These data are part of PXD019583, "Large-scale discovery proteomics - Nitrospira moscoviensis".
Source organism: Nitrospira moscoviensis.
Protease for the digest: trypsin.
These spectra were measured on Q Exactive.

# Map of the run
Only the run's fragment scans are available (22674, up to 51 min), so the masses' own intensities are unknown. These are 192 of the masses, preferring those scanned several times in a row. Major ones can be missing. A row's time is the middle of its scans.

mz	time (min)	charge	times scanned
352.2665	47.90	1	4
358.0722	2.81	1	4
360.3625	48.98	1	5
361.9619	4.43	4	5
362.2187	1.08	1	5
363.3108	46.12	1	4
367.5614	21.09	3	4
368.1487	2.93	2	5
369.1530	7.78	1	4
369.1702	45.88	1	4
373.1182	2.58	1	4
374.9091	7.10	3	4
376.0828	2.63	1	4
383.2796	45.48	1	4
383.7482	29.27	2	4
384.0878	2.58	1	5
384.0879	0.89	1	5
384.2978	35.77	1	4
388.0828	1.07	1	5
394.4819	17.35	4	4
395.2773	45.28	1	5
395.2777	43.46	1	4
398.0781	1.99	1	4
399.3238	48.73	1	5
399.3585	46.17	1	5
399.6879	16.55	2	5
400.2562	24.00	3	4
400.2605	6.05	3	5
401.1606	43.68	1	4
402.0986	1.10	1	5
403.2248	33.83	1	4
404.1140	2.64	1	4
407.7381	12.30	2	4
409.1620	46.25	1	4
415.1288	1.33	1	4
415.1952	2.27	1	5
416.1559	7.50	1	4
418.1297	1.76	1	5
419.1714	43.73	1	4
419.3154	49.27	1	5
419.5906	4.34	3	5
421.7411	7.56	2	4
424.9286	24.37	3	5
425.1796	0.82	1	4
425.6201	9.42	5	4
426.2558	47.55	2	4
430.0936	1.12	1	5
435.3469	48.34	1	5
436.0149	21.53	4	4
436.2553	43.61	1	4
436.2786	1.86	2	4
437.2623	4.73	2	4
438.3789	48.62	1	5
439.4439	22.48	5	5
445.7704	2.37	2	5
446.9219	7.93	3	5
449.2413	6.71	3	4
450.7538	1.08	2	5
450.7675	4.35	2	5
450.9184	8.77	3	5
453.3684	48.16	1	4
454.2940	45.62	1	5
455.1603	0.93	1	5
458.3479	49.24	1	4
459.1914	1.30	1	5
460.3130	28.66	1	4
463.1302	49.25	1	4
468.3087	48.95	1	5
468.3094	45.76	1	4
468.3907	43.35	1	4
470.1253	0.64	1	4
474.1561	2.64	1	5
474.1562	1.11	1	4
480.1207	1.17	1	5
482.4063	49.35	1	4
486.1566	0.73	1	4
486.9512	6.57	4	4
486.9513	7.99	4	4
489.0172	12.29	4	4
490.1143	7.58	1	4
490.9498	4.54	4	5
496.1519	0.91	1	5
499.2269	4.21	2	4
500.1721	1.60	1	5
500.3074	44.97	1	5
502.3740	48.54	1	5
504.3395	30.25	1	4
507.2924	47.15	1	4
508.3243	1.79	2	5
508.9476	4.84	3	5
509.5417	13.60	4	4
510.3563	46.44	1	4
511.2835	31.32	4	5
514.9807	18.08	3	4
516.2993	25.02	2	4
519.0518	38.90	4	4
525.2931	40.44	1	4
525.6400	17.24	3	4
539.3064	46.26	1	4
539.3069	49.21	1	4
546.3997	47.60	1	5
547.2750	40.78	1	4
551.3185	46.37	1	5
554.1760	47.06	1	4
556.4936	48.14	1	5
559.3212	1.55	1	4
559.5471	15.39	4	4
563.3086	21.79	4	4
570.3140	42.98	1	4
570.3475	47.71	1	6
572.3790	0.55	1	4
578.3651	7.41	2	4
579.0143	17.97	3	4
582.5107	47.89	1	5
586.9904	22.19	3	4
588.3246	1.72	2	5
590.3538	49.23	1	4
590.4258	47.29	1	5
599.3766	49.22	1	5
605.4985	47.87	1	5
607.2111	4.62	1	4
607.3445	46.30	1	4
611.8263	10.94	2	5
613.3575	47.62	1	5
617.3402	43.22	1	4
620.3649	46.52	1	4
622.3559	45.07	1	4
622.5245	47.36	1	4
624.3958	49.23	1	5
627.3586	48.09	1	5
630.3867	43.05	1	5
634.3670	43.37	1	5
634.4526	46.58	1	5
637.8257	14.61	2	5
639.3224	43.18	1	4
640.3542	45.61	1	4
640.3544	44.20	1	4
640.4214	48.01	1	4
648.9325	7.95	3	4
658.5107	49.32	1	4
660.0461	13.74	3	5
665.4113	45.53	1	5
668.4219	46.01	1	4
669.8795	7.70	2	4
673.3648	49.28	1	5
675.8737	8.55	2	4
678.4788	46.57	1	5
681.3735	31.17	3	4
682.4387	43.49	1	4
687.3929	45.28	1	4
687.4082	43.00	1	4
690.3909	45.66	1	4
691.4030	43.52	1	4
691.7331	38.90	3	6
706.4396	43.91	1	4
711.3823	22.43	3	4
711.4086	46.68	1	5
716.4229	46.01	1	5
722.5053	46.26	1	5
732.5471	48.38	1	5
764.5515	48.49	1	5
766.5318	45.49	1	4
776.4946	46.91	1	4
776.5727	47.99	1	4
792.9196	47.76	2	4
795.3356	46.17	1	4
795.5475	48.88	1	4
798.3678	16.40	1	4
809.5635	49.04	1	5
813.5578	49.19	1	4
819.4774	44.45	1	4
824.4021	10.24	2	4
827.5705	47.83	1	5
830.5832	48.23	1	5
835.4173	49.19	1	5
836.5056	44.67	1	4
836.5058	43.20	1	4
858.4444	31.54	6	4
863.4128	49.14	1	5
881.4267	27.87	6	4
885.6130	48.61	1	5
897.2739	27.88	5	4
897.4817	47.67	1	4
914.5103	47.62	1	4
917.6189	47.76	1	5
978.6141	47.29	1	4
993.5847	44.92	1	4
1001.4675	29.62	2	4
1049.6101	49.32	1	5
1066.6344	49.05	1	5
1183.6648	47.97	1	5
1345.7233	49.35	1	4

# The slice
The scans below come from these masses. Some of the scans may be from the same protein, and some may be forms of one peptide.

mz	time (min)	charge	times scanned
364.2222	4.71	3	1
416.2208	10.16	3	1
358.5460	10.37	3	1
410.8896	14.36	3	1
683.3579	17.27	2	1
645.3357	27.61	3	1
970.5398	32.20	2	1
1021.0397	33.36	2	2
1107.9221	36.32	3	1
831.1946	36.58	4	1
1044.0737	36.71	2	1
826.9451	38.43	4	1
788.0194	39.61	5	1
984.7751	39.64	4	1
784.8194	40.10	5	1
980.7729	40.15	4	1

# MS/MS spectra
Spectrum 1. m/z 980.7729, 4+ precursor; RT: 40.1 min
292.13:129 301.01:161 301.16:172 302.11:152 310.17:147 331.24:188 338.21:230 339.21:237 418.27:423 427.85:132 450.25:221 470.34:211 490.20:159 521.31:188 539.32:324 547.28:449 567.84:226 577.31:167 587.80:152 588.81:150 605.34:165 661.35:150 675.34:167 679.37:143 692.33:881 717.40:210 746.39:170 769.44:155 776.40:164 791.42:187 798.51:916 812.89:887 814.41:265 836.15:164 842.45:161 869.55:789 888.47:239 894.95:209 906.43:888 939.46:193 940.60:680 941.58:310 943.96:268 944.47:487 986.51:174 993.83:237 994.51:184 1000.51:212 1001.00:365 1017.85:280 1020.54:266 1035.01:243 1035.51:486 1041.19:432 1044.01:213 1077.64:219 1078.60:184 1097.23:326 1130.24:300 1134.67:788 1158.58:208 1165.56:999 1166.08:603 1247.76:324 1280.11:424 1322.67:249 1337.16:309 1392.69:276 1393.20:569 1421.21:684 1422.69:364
Ions assigned: 331.24 (y_3); 418.27 (y_4); 798.51 (y_8); 869.55 (y_9); 940.60 (y_10); 1077.64 (y_11); 539.32 (y_11++); 1134.67 (y_12); 567.84 (y_12++); 1247.76 (y_13); 301.16 (b_3); 577.31 (b_5); 692.33 (b_6); 791.42 (b_7); 906.43 (b_8); 812.89 (b_14++); 943.96 (b_16++); 1000.51 (b_17++); 1044.01 (b_18++); 1165.56 (b_20++); 1392.69 (b_24++); 1421.21 (b_25++); 1035.01 (b_18-H2O++); 1035.51 (b_18-NH3++); 339.21 (internal APAV); 944.47 (b_16++ M+1); 1393.20 (b_24++ M+1)
Match: GSRLYDVDGNRYLDYVLSWGPMILGHAAPAVISAIK via the M+2 peak 99%
From: Glutamate-1-semialdehyde 2,1-aminomutase (hemL, A0A0K2GJ57)

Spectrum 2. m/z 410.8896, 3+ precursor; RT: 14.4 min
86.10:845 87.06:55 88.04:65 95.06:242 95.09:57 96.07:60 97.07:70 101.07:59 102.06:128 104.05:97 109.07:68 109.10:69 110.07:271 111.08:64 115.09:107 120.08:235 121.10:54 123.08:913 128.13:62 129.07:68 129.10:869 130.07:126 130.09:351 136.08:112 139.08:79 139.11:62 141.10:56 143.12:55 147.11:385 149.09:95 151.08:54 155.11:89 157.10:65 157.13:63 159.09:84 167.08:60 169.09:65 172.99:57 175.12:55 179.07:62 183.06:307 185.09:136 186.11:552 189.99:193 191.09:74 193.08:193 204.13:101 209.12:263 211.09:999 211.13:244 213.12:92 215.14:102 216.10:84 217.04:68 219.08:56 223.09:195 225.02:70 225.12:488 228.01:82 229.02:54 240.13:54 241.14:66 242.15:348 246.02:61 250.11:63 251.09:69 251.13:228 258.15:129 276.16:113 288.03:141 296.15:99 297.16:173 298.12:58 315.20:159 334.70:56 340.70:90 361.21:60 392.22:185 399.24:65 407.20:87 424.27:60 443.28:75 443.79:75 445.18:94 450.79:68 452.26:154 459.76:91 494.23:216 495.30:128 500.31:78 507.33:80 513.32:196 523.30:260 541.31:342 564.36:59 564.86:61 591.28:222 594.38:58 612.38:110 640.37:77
Ions assigned: 147.11 (y_1); 276.16 (y_2); 407.20 (y_3); 494.23 (y_4); 591.28 (y_5); 296.15 (y_5++); 399.24 (b_3); 541.31 (b_5); 640.37 (b_6); 129.10 (y_1-H2O); 130.09 (y_1-NH3); 258.15 (y_2-H2O); 225.12 (b_2-H2O); 452.26 (b_4-H2O); 523.30 (b_5-H2O); 102.06 (a_1); 215.14 (a_2); 513.32 (a_5); 612.38 (a_6); 242.15 (internal AAV); 445.18 (internal PSME); 86.10 (imm. L/I); 104.05 (imm. M)
Match: EIRAAVPSMEK 99%
From: Glutamate-1-semialdehyde 2,1-aminomutase (hemL, A0A0K2GJ57)

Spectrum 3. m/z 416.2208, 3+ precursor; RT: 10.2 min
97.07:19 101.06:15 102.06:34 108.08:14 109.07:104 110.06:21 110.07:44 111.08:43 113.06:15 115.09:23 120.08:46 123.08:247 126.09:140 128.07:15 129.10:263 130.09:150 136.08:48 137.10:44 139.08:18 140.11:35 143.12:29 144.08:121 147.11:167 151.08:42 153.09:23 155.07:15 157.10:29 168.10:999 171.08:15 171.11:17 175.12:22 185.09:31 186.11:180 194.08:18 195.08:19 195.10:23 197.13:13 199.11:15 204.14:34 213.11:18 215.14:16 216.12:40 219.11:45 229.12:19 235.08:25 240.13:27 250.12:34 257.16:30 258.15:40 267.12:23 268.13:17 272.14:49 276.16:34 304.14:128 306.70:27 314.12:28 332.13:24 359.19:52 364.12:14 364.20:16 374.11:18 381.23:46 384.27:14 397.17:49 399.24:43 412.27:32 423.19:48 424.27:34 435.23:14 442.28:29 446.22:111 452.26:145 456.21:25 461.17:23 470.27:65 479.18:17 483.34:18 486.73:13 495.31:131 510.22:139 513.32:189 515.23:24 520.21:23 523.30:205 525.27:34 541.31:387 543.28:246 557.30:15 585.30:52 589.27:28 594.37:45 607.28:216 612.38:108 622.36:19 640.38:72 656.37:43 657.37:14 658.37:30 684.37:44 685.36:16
Against scan 2, this peptide measures about 15.99 Da heavier. The peaks in common include that scan's b_3, b_5, b_6, y_1 and y_2. Shifted by that mass, divided by the ion's charge: that scan's y_3 to 423.19, y_4 to 510.22, y_5 to 607.28, y_5++ to 304.14.
Ions assigned: 147.11 (y_1); 276.16 (y_2); 423.19 (y_3); 510.22 (y_4); 607.28 (y_5); 304.14 (y_5++); 399.24 (b_3); 470.27 (b_4); 541.31 (b_5); 640.38 (b_6); 129.10 (y_1-H2O); 130.09 (y_1-NH3); 258.15 (y_2-H2O); 359.19 (y_3-CH4SO); 446.22 (y_4-CH4SO); 543.28 (y_5-CH4SO); 589.27 (y_5-H2O); 272.14 (y_5-CH4SO++); 381.23 (b_3-H2O); 452.26 (b_4-H2O); 523.30 (b_5-H2O); 102.06 (a_1); 215.14 (a_2); 442.28 (a_4); 513.32 (a_5); 612.38 (a_6); 314.12 (internal PSM(+15.99)-H2O); 332.13 (internal PSM(+15.99)); 364.12 (internal SM(+15.99)E); 412.27 (internal IRAA); 461.17 (internal PSM(+15.99)E)
Match: EIRAAVPSM(+15.99)EK 99%
From: Glutamate-1-semialdehyde 2,1-aminomutase (hemL, A0A0K2GJ57)

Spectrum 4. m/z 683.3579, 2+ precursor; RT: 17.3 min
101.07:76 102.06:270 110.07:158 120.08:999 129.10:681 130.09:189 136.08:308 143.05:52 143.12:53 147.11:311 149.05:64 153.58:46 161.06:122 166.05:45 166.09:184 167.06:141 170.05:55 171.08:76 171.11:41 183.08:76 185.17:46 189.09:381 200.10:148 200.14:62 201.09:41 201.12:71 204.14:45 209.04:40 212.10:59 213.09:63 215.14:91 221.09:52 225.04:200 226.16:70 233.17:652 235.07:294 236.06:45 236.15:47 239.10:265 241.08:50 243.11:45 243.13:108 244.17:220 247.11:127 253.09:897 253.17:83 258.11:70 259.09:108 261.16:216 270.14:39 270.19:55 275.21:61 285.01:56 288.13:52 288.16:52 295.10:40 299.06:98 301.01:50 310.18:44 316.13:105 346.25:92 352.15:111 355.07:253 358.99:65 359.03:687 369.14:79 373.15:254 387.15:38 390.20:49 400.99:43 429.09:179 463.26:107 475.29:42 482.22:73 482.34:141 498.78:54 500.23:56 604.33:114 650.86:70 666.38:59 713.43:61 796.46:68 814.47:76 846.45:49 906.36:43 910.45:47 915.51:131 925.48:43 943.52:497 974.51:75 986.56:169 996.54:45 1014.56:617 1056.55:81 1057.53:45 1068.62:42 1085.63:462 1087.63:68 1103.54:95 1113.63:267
Ions assigned: 253.09 (y_2); 352.15 (y_3); 270.19 (b_2); 482.34 (b_4); 713.43 (b_7); 814.47 (b_8); 943.52 (b_9); 1014.56 (b_10); 1113.63 (b_11); 189.09 (y_2-CH4SO); 235.07 (y_2-H2O); 253.17 (b_2-NH3); 463.26 (b_9-H2O++); 498.78 (b_10-H2O++); 986.56 (a_10); 1085.63 (a_11); 102.06 (imm. E)
Match: IRLVSSGTEAVM(+15.99)S 99%
From: Glutamate-1-semialdehyde 2,1-aminomutase (hemL, A0A0K2GJ57)

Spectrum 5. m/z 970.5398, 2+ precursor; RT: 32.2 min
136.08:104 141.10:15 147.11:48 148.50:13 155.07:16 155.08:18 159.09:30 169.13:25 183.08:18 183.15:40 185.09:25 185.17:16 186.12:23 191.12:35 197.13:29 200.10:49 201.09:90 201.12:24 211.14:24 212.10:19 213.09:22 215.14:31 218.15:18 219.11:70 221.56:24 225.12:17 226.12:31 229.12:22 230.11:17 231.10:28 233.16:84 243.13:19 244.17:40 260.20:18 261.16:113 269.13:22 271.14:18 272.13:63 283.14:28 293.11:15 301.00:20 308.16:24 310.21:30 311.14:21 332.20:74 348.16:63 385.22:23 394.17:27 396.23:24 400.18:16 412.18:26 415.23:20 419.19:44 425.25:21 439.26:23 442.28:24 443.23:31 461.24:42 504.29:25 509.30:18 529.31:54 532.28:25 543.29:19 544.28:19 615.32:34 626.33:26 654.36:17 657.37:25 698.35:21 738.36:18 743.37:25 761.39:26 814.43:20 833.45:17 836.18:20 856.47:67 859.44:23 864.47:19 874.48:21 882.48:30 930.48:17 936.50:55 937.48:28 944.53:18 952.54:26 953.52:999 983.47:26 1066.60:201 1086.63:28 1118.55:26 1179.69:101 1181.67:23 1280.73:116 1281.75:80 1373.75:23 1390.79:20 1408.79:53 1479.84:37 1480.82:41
Ions assigned: 442.28 (y_4); 529.31 (y_5); 856.47 (y_9); 953.52 (y_10); 1066.60 (y_11); 1179.69 (y_12); 1280.73 (y_13); 1408.79 (y_14); 1479.84 (y_15); 261.16 (b_2); 332.20 (b_3); 461.24 (b_4); 532.28 (b_5); 761.39 (b_7); 874.48 (b_8); 425.25 (y_4-NH3); 626.33 (y_6-NH3); 936.50 (y_10-NH3); 1390.79 (y_14-H2O); 443.23 (b_4-H2O); 743.37 (b_7-H2O); 233.16 (a_2); 504.29 (a_5); 155.08 (internal PG); 169.13 (internal PV-CO); 183.08 (internal AE-H2O); 183.15 (internal IP-CO); 185.09 (internal SP); 191.12 (internal FA-CO); 197.13 (internal PV); 200.10 (internal AQ); 201.09 (internal AE); 211.14 (internal IP); 212.10 (internal PGG); 215.14 (internal TL); 219.11 (internal FA); 230.11 (internal QT); 272.13 (internal AEA); 348.16 (internal FAE); 400.18 (internal AEAQ); 419.19 (internal FAEA)
Match: LFAEAQTLIPGGVNSPVRA 99%
From: Glutamate-1-semialdehyde 2,1-aminomutase (hemL, A0A0K2GJ57)

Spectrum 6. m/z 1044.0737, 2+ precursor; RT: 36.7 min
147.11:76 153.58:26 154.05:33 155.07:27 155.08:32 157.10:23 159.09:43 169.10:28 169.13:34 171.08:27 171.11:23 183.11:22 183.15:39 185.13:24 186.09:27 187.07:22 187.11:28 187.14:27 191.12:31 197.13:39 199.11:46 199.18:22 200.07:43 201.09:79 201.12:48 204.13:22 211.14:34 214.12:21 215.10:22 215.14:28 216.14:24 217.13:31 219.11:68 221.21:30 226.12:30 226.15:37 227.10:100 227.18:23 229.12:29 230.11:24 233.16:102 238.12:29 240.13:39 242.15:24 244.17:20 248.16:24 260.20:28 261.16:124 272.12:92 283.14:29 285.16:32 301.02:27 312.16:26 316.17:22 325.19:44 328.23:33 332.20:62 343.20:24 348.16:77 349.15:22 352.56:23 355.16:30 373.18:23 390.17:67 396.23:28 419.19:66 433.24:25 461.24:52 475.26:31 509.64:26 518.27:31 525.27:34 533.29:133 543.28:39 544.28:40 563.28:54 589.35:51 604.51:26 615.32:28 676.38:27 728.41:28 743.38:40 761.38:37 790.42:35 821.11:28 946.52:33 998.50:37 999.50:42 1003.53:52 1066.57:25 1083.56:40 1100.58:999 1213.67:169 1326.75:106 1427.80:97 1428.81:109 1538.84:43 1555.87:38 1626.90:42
Compared with scan 5, the neutral mass is about 147.07 Da heavier. Recurring here: that scan's b_2, b_3, b_4 and b_7. Moved by the same mass: scan 5's y_4 to 589.35 (y_5 here), y_5 to 676.38 (y_6 here), y_9 to 1003.53 (y_10 here), y_10 to 1100.58 (y_11 here), y_11 to 1213.67 (y_12 here).
Ions assigned: 589.35 (y_5); 676.38 (y_6); 790.42 (y_7); 946.52 (y_9); 1003.53 (y_10); 1100.58 (y_11); 1213.67 (y_12); 1326.75 (y_13); 1427.80 (y_14); 1555.87 (y_15); 1626.90 (y_16); 261.16 (b_2); 332.20 (b_3); 461.24 (b_4); 761.38 (b_7); 219.11 (y_2-H2O); 475.26 (y_4-NH3); 1083.56 (y_11-NH3); 1538.84 (y_15-NH3); 743.38 (b_7-H2O); 233.16 (a_2); 433.24 (a_4); 155.08 (internal PG); 157.10 (internal GV); 169.13 (internal PV-CO); 183.15 (internal IP-CO); 187.14 (internal TL-CO); 197.13 (internal PV); 199.18 (internal LI-CO); 201.09 (internal AE); 211.14 (internal IP); 214.12 (internal VN); 215.14 (internal TL); 227.18 (internal LI); 230.11 (internal QT); 272.12 (internal AEA); 325.19 (internal IPGG); 343.20 (internal QTL); 348.16 (internal FAE); 419.19 (internal FAEA); 1428.81 (y_14 M+1)
Match: LFAEAQTLIPGGVNSPVRAF 99%
From: Glutamate-1-semialdehyde 2,1-aminomutase (hemL, A0A0K2GJ57)

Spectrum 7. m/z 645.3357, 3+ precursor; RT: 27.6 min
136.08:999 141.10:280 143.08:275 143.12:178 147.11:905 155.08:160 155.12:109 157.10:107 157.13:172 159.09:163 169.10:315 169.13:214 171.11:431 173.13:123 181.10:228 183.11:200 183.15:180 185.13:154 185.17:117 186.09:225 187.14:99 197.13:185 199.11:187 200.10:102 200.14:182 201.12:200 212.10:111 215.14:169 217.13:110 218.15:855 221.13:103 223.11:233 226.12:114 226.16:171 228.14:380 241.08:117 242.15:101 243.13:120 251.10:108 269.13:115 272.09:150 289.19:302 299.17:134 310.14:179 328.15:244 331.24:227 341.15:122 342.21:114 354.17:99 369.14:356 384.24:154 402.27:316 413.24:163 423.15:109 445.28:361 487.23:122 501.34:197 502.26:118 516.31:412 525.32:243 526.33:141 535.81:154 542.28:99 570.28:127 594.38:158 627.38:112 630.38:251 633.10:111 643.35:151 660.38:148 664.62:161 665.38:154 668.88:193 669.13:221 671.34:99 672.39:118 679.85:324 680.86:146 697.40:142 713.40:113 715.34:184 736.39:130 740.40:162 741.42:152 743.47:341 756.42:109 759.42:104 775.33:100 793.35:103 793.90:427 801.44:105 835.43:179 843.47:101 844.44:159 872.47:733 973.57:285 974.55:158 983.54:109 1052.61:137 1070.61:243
Ions assigned: 147.11 (y_1); 218.15 (y_2); 331.24 (y_3); 402.27 (y_4); 501.34 (y_5); 630.38 (y_6); 743.47 (y_7); 973.57 (y_9); 1070.61 (y_10); 535.81 (y_10++); 143.08 (b_2); 200.10 (b_3); 793.35 (b_9); 200.14 (y_2-H2O); 201.12 (y_2-NH3); 1052.61 (y_10-H2O); 226.12 (internal GAP); 310.14 (internal PTE-H2O); 328.15 (internal PTE); 413.24 (internal LEVA); 570.28 (internal PTELE); 136.08 (imm. Y)
Match: AAGQGTSYGAPTELEVALAK 99%
From: Glutamate-1-semialdehyde 2,1-aminomutase (hemL, A0A0K2GJ57)

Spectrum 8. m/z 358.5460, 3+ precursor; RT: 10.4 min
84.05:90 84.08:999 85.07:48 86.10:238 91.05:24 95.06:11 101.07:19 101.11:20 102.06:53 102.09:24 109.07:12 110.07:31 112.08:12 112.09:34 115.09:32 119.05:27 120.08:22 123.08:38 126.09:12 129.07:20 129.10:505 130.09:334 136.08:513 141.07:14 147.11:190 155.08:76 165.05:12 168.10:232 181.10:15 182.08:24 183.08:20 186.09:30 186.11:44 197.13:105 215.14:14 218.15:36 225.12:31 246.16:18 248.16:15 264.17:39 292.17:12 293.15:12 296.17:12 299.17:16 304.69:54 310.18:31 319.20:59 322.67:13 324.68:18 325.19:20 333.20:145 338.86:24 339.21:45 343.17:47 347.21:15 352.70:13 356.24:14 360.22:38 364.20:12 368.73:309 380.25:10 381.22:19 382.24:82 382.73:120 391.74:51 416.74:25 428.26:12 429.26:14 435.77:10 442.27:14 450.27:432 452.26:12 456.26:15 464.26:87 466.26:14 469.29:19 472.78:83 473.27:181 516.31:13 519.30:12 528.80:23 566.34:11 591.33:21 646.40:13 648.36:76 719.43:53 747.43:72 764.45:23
Ions assigned: 147.11 (y_1); 310.18 (y_2); 466.26 (y_4); 347.21 (y_6++); 225.12 (b_2); 381.22 (b_3); 452.26 (b_4); 304.69 (b_5++); 333.20 (b_6++); 764.45 (b_7); 382.73 (b_7++); 464.26 (b_8++); 129.10 (y_1-H2O); 130.09 (y_1-NH3); 292.17 (y_2-H2O); 293.15 (y_2-NH3); 416.74 (y_7-NH3++); 364.20 (b_3-NH3); 591.33 (b_5-NH3); 296.17 (b_5-NH3++); 648.36 (b_6-NH3); 324.68 (b_6-NH3++); 747.43 (b_7-NH3); 84.05 (a_1); 197.13 (a_2); 84.08 (imm. K-NH3); 86.10 (imm. L/I); 101.07 (imm. Q); 101.11 (imm. K); 112.09 (imm. R-NH3); 136.08 (imm. Y)
Match: (-17.03)-QLRARGVYK 99%
From: Glutamate-1-semialdehyde 2,1-aminomutase (hemL, A0A0K2GJ57)

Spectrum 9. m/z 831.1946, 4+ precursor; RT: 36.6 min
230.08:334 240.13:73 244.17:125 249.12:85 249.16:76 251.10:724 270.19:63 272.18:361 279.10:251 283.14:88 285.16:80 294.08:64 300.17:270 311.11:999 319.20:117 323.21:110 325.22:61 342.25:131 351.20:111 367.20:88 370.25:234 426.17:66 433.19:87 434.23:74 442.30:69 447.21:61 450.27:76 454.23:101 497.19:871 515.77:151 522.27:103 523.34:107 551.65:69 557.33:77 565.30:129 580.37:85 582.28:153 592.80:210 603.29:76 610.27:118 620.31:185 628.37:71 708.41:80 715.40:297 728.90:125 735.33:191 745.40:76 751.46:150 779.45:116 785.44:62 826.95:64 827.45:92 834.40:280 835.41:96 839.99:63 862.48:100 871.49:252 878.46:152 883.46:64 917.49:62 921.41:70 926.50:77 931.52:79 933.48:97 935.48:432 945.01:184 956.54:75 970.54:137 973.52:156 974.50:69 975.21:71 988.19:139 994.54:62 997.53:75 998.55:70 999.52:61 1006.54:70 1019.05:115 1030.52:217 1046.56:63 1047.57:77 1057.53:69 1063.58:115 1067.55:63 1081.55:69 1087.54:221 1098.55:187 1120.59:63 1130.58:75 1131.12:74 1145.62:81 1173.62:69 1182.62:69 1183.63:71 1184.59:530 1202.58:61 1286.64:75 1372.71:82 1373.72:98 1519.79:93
Ions assigned: 319.20 (y_3); 434.23 (y_4); 620.31 (y_5); 735.33 (y_6); 834.40 (y_7); 933.48 (y_8); 1030.52 (y_9); 515.77 (y_9++); 1087.54 (y_10); 1184.59 (y_11); 592.80 (y_11++); 370.25 (b_4); 728.90 (b_14++); 785.44 (b_15++); 871.49 (b_17++); 945.01 (b_18++); 745.40 (b_21+++); 240.13 (b_3-NH3); 450.27 (b_5-NH3); 826.95 (b_16-H2O++); 827.45 (b_16-NH3++); 862.48 (b_17-H2O++); 342.25 (a_4); 351.20 (internal PGPV); 565.30 (internal PGPVVD)
Match: KAGIPLTQTRVGSM(+15.99)LTAFFTPGPVVDWDTAK via the M+1 peak 90%
From: Glutamate-1-semialdehyde 2,1-aminomutase (hemL, A0A0K2GJ57)

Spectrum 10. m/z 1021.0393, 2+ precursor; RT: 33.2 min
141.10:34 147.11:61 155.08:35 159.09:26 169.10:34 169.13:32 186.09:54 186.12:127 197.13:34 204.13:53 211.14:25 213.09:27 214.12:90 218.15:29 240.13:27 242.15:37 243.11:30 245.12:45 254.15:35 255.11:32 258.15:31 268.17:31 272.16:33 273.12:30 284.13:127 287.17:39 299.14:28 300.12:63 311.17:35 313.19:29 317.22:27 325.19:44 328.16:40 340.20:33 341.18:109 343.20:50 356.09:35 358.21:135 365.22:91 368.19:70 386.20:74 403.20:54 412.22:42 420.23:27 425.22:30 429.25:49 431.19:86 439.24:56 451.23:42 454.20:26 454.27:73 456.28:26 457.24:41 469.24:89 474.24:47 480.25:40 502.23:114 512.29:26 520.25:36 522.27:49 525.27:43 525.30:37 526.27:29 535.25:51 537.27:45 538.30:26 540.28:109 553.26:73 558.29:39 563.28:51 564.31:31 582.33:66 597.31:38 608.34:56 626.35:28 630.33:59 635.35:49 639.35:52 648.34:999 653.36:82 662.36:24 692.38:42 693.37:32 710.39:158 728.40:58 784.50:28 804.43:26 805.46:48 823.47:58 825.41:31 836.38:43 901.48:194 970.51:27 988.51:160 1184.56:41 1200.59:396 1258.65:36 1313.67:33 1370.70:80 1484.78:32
Ions assigned: 147.11 (y_1); 218.15 (y_2); 365.22 (y_3); 480.25 (y_4); 648.34 (y_6); 804.43 (y_8); 901.48 (y_9); 988.51 (y_10); 1200.59 (y_12); 1313.67 (y_13); 1370.70 (y_14); 273.12 (b_4); 386.20 (b_5); 457.24 (b_6); 558.29 (b_7); 728.40 (b_9); 630.33 (y_6-H2O); 255.11 (b_4-H2O); 368.19 (b_5-H2O); 439.24 (b_6-H2O); 540.28 (b_7-H2O); 653.36 (b_8-H2O); 710.39 (b_9-H2O); 823.47 (b_10-H2O); 358.21 (a_5); 429.25 (a_6); 141.10 (internal PA-CO); 155.08 (internal PG); 169.10 (internal PA); 169.13 (internal VP-CO); 197.13 (internal VP); 211.14 (internal IP); 213.09 (internal PD); 240.13 (internal SGL-H2O); 242.15 (internal GLA); 254.15 (internal PGV); 258.15 (internal SGL); 268.17 (internal GIP); 272.16 (internal TLG); 284.13 (internal PAD); 300.12 (internal PDS); 325.19 (internal GVPA); 341.18 (internal SPGV); 343.20 (internal GLAT); 431.19 (internal PADF); 502.23 (internal PADFA); 537.27 (internal PGVPAD); 553.26 (internal PDSPGV)
Match: AGSGLATLGIPDSPGVPADFAK 99%
From: Glutamate-1-semialdehyde 2,1-aminomutase (hemL, A0A0K2GJ57)

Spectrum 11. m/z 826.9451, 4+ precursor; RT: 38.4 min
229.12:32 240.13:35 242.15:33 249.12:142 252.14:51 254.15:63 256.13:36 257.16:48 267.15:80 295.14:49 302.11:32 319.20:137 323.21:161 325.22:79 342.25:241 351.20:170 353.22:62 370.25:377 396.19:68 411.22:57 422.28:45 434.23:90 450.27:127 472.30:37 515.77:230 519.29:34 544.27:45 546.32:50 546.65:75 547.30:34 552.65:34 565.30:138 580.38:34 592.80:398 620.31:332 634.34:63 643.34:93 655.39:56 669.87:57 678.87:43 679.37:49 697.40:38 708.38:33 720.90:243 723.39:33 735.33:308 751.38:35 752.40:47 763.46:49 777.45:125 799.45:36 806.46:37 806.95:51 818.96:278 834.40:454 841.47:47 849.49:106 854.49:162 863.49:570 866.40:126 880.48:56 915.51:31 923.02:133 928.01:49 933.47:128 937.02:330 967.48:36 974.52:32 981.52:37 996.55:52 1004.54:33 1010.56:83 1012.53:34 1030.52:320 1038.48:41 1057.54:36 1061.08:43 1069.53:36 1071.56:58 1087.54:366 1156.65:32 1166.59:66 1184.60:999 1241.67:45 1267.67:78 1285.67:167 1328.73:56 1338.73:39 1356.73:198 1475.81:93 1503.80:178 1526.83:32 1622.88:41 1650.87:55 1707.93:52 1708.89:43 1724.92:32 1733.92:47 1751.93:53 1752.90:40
Ions assigned: 319.20 (y_3); 434.23 (y_4); 620.31 (y_5); 735.33 (y_6); 834.40 (y_7); 933.47 (y_8); 1030.52 (y_9); 515.77 (y_9++); 1087.54 (y_10); 544.27 (y_10++); 1184.60 (y_11); 592.80 (y_11++); 257.16 (b_3); 370.25 (b_4); 580.38 (b_6); 655.39 (b_13++); 720.90 (b_14++); 777.45 (b_15++); 863.49 (b_17++); 937.02 (b_18++); 1010.56 (b_19++); 1061.08 (b_20++); 1069.53 (y_10-H2O); 1166.59 (y_11-H2O); 240.13 (b_3-NH3); 353.22 (b_4-NH3); 450.27 (b_5-NH3); 818.96 (b_16-H2O++); 854.49 (b_17-H2O++); 928.01 (b_18-H2O++); 342.25 (a_4); 242.15 (internal AGI); 249.12 (internal FT); 252.14 (internal PGP); 254.15 (internal GPV); 256.13 (internal TPG); 267.15 (internal FF-CO); 295.14 (internal FF); 302.11 (internal DW); 351.20 (internal PGPV); 396.19 (internal FFT); 411.22 (internal PVVD); 565.30 (internal PGPVVD); 697.40 (internal PLTQTR)
Match: KAGIPLTQTRVGSMLTAFFTPGPVVDWDTAK 99%
From: Glutamate-1-semialdehyde 2,1-aminomutase (hemL, A0A0K2GJ57)

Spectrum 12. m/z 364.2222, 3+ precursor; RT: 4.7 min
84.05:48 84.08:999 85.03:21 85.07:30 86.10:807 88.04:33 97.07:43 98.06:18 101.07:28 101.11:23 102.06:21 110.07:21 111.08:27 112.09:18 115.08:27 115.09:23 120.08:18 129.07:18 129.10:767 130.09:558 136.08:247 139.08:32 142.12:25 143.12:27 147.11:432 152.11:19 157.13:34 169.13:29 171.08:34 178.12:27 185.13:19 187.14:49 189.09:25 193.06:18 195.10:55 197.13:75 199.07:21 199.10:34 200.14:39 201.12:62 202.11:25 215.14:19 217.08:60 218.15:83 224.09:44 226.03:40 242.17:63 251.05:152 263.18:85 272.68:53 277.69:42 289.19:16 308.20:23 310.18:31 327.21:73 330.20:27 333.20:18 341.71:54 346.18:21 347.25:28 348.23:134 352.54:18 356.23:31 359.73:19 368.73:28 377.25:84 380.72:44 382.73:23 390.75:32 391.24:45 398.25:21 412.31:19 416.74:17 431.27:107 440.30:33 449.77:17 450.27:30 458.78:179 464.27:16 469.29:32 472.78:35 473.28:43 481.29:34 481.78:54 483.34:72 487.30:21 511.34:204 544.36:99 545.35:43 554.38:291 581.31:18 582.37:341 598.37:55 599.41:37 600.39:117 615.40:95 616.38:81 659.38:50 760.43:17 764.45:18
Compared with scan 8, this peptide measures about 17.03 Da heavier. The peaks in common include that scan's y_1. Moved by the same mass, divided by the ion's charge: that scan's b_3 to 398.25, b_4 to 469.29, b_6++ to 341.71, b_7++ to 391.24, b_8++ to 472.78.
Ions assigned: 147.11 (y_1); 398.25 (b_3); 469.29 (b_4); 341.71 (b_6++); 391.24 (b_7++); 472.78 (b_8++); 129.10 (y_1-H2O); 130.09 (y_1-NH3); 416.74 (y_7-NH3++); 333.20 (b_6-NH3++); 764.45 (b_7-NH3); 382.73 (b_7-NH3++); 464.27 (b_8-NH3++); 101.07 (a_1); 84.05 (imm. Q-NH3); 84.08 (imm. K-NH3); 86.10 (imm. L/I); 101.11 (imm. K); 112.09 (imm. R-NH3); 136.08 (imm. Y)
Match: QLRARGVYK 95%
From: Glutamate-1-semialdehyde 2,1-aminomutase (hemL, A0A0K2GJ57)

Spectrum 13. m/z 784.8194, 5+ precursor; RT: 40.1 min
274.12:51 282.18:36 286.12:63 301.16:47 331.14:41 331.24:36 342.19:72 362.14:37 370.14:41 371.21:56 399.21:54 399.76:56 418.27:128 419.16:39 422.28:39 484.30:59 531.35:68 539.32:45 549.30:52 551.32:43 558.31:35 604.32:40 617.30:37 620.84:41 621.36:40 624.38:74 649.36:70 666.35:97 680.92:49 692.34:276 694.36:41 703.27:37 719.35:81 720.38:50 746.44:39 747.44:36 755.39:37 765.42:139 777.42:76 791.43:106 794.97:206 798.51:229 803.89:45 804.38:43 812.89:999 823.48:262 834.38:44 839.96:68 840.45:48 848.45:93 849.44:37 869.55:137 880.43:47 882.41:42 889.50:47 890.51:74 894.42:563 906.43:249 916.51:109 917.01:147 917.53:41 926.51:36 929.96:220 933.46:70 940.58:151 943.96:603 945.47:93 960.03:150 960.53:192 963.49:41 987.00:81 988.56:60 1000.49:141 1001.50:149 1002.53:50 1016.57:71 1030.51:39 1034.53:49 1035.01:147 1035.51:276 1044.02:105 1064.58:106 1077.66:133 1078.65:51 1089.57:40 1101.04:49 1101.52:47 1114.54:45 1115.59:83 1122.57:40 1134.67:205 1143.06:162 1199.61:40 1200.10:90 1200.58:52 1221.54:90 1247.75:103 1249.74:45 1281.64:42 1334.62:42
Ions assigned: 331.24 (y_3); 418.27 (y_4); 531.35 (y_5); 798.51 (y_8); 399.76 (y_8++); 869.55 (y_9); 940.58 (y_10); 1077.66 (y_11); 539.32 (y_11++); 1134.67 (y_12); 1247.75 (y_13); 624.38 (y_13++); 680.92 (y_14++); 746.44 (y_15++); 794.97 (y_16++); 823.48 (y_17++); 916.51 (y_18++); 960.03 (y_19++); 1016.57 (y_20++); 765.42 (y_22+++); 301.16 (b_3); 692.34 (b_6); 906.43 (b_8); 617.30 (b_11++); 755.39 (b_13++); 812.89 (b_14++); 894.42 (b_15++); 943.96 (b_16++); 1000.49 (b_17++); 1044.02 (b_18++); 803.89 (b_14-H2O++); 804.38 (b_14-NH3++); 1035.01 (b_18-H2O++); 1035.51 (b_18-NH3++); 274.12 (internal SW); 286.12 (internal GPM); 331.14 (internal SWG); 342.19 (internal PMI); 399.21 (internal GPMI); 917.01 (y_18++ M+1); 960.53 (y_19++ M+1)
Match: GSRLYDVDGNRYLDYVLSWGPMILGHAAPAVISAIK via the M+2 peak 99%
From: Glutamate-1-semialdehyde 2,1-aminomutase (hemL, A0A0K2GJ57)

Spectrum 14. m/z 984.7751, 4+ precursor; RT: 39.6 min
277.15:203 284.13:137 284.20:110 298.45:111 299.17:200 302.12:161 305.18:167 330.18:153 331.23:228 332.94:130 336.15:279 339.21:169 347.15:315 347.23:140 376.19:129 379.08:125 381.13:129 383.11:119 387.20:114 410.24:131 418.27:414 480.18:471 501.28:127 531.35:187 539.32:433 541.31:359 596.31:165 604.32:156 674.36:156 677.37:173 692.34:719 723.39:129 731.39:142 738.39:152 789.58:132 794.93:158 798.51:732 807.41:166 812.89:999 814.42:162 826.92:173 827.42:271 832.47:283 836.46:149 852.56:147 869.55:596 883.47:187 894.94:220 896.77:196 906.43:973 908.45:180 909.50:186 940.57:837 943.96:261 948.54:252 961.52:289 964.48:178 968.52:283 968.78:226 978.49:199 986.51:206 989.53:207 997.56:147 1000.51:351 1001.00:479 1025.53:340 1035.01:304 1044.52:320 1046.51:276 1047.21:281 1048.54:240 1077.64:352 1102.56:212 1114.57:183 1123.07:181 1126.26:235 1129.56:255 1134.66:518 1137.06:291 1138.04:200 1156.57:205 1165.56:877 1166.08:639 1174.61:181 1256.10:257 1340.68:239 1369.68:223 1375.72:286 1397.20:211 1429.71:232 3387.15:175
Ions assigned: 331.23 (y_3); 418.27 (y_4); 531.35 (y_5); 798.51 (y_8); 869.55 (y_9); 940.57 (y_10); 1077.64 (y_11); 539.32 (y_11++); 1134.66 (y_12); 1048.54 (y_29+++); 692.34 (b_6); 906.43 (b_8); 812.89 (b_14++); 943.96 (b_16++); 1000.51 (b_17++); 1137.06 (b_19++); 1165.56 (b_20++); 284.13 (b_3-NH3); 387.20 (b_7-H2O++); 1035.01 (b_18-H2O++); 1156.57 (b_20-H2O++); 284.20 (internal ILG); 302.12 (internal GPM(+15.99)); 339.21 (internal APAV); 1001.00 (b_17++ M+1)
Match: GSRLYDVDGNRYLDYVLSWGPM(+15.99)ILGHAAPAVISAIK via the M+2 peak 90%
From: Glutamate-1-semialdehyde 2,1-aminomutase (hemL, A0A0K2GJ57)

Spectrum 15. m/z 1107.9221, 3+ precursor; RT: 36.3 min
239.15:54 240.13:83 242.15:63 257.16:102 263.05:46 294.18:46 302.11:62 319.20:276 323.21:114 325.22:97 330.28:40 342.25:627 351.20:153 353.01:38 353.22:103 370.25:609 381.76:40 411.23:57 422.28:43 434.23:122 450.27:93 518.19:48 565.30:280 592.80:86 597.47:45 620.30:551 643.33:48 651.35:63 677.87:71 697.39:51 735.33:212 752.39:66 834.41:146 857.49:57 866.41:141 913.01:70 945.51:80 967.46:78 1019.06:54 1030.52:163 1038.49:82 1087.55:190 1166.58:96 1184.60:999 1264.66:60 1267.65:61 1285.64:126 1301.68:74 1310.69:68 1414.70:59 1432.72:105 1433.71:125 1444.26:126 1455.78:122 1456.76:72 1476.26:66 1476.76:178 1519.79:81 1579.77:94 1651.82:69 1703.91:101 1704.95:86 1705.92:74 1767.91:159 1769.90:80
Ions assigned: 319.20 (y_3); 434.23 (y_4); 620.30 (y_5); 735.33 (y_6); 834.41 (y_7); 1030.52 (y_9); 1087.55 (y_10); 1184.60 (y_11); 592.80 (y_11++); 1285.64 (y_12); 643.33 (y_12++); 1432.72 (y_13); 1579.77 (y_14); 1476.26 (y_27++); 257.16 (b_3); 370.25 (b_4); 1444.26 (b_27++); 1166.58 (y_11-H2O); 1414.70 (y_13-H2O); 239.15 (b_3-H2O); 240.13 (b_3-NH3); 353.22 (b_4-NH3); 450.27 (b_5-NH3); 342.25 (a_4); 242.15 (internal AGI); 302.11 (internal DW); 351.20 (internal PGPV); 411.23 (internal PVVD); 518.19 (internal DWDT); 565.30 (internal PGPVVD); 1476.76 (y_27++ M+1)
Match: KAGIPLTQTRVGSM(+15.99)LTAFFTPGPVVDWDTAK via the M+1 peak 65%; KAGIPLTQ(+0.98)TRVGSM(+15.99)LTAFFTPGPVVDWDTAK 25%
From: Glutamate-1-semialdehyde 2,1-aminomutase (hemL, A0A0K2GJ57)

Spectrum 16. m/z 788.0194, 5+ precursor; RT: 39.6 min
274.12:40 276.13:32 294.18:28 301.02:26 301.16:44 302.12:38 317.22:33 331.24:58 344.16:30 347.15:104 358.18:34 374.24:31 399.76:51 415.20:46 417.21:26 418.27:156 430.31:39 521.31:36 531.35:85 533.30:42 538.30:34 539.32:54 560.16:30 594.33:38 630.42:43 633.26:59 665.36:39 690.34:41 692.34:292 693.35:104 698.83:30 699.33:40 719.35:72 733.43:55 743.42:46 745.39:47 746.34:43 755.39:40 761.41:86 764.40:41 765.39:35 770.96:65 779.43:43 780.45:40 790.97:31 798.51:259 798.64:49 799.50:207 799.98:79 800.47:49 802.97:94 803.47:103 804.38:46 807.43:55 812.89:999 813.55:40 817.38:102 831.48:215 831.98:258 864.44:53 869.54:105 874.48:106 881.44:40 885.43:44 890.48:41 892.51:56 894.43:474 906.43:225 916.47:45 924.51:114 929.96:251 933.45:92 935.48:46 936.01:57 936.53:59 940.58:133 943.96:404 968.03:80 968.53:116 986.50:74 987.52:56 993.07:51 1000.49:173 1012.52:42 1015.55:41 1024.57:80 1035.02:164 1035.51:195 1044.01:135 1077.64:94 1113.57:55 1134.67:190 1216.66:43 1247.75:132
Ions assigned: 331.24 (y_3); 418.27 (y_4); 531.35 (y_5); 630.42 (y_6); 798.51 (y_8); 399.76 (y_8++); 869.54 (y_9); 940.58 (y_10); 1077.64 (y_11); 539.32 (y_11++); 1134.67 (y_12); 1247.75 (y_13); 802.97 (y_16++); 831.48 (y_17++); 924.51 (y_18++); 968.03 (y_19++); 1024.57 (y_20++); 301.16 (b_3); 692.34 (b_6); 906.43 (b_8); 698.83 (b_12++); 755.39 (b_13++); 812.89 (b_14++); 894.43 (b_15++); 943.96 (b_16++); 1000.49 (b_17++); 1044.01 (b_18++); 770.96 (y_16-CH4SO++); 892.51 (y_18-CH4SO++); 1015.55 (y_20-H2O++); 804.38 (b_14-NH3++); 1035.02 (b_18-H2O++); 1035.51 (b_18-NH3++); 274.12 (internal SW); 302.12 (internal GPM(+15.99)); 358.18 (internal PM(+15.99)I); 415.20 (internal GPM(+15.99)I); 803.47 (y_16++ M+1); 831.98 (y_17++ M+1); 968.53 (y_19++ M+1)
Match: GSRLYDVDGNRYLDYVLSWGPM(+15.99)ILGHAAPAVISAIK via the M+2 peak 99%
From: Glutamate-1-semialdehyde 2,1-aminomutase (hemL, A0A0K2GJ57)

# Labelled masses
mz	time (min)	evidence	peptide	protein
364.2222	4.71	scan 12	QLRARGVYK	hemL
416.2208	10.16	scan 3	EIRAAVPSM(+15.99)EK	hemL
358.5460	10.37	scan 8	(-17.03)-QLRARGVYK	hemL
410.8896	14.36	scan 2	EIRAAVPSMEK	hemL
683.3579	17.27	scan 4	IRLVSSGTEAVM(+15.99)S	hemL
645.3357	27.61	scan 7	AAGQGTSYGAPTELEVALAK	hemL
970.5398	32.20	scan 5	LFAEAQTLIPGGVNSPVRA	hemL
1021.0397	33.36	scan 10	AGSGLATLGIPDSPGVPADFAK	hemL
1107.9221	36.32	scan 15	KAGIPLTQTRVGSM(+15.99)LTAFFTPGPVVDWDTAK via the M+1 peak (uncertain)	hemL
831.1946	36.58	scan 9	KAGIPLTQTRVGSM(+15.99)LTAFFTPGPVVDWDTAK via the M+1 peak	hemL
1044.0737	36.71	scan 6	LFAEAQTLIPGGVNSPVRAF	hemL
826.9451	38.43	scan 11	KAGIPLTQTRVGSMLTAFFTPGPVVDWDTAK	hemL
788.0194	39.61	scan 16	GSRLYDVDGNRYLDYVLSWGPM(+15.99)ILGHAAPAVISAIK via the M+2 peak	hemL
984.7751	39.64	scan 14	GSRLYDVDGNRYLDYVLSWGPM(+15.99)ILGHAAPAVISAIK via the M+2 peak	hemL
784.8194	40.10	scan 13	GSRLYDVDGNRYLDYVLSWGPMILGHAAPAVISAIK via the M+2 peak	hemL
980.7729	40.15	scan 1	GSRLYDVDGNRYLDYVLSWGPMILGHAAPAVISAIK via the M+2 peak	hemL

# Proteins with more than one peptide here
- Scans 1, 2, 3, 4, 5, 6, 7, 8, 9, 10, 11, 12, 13, 14, 15 and 16: 9 peptides of Glutamate-1-semialdehyde 2,1-aminomutase (hemL, A0A0K2GJ57). These scans cover residues 9-28, 43-78, 80-123, 155-176, 316-324 and 343-373 of its 427 residues.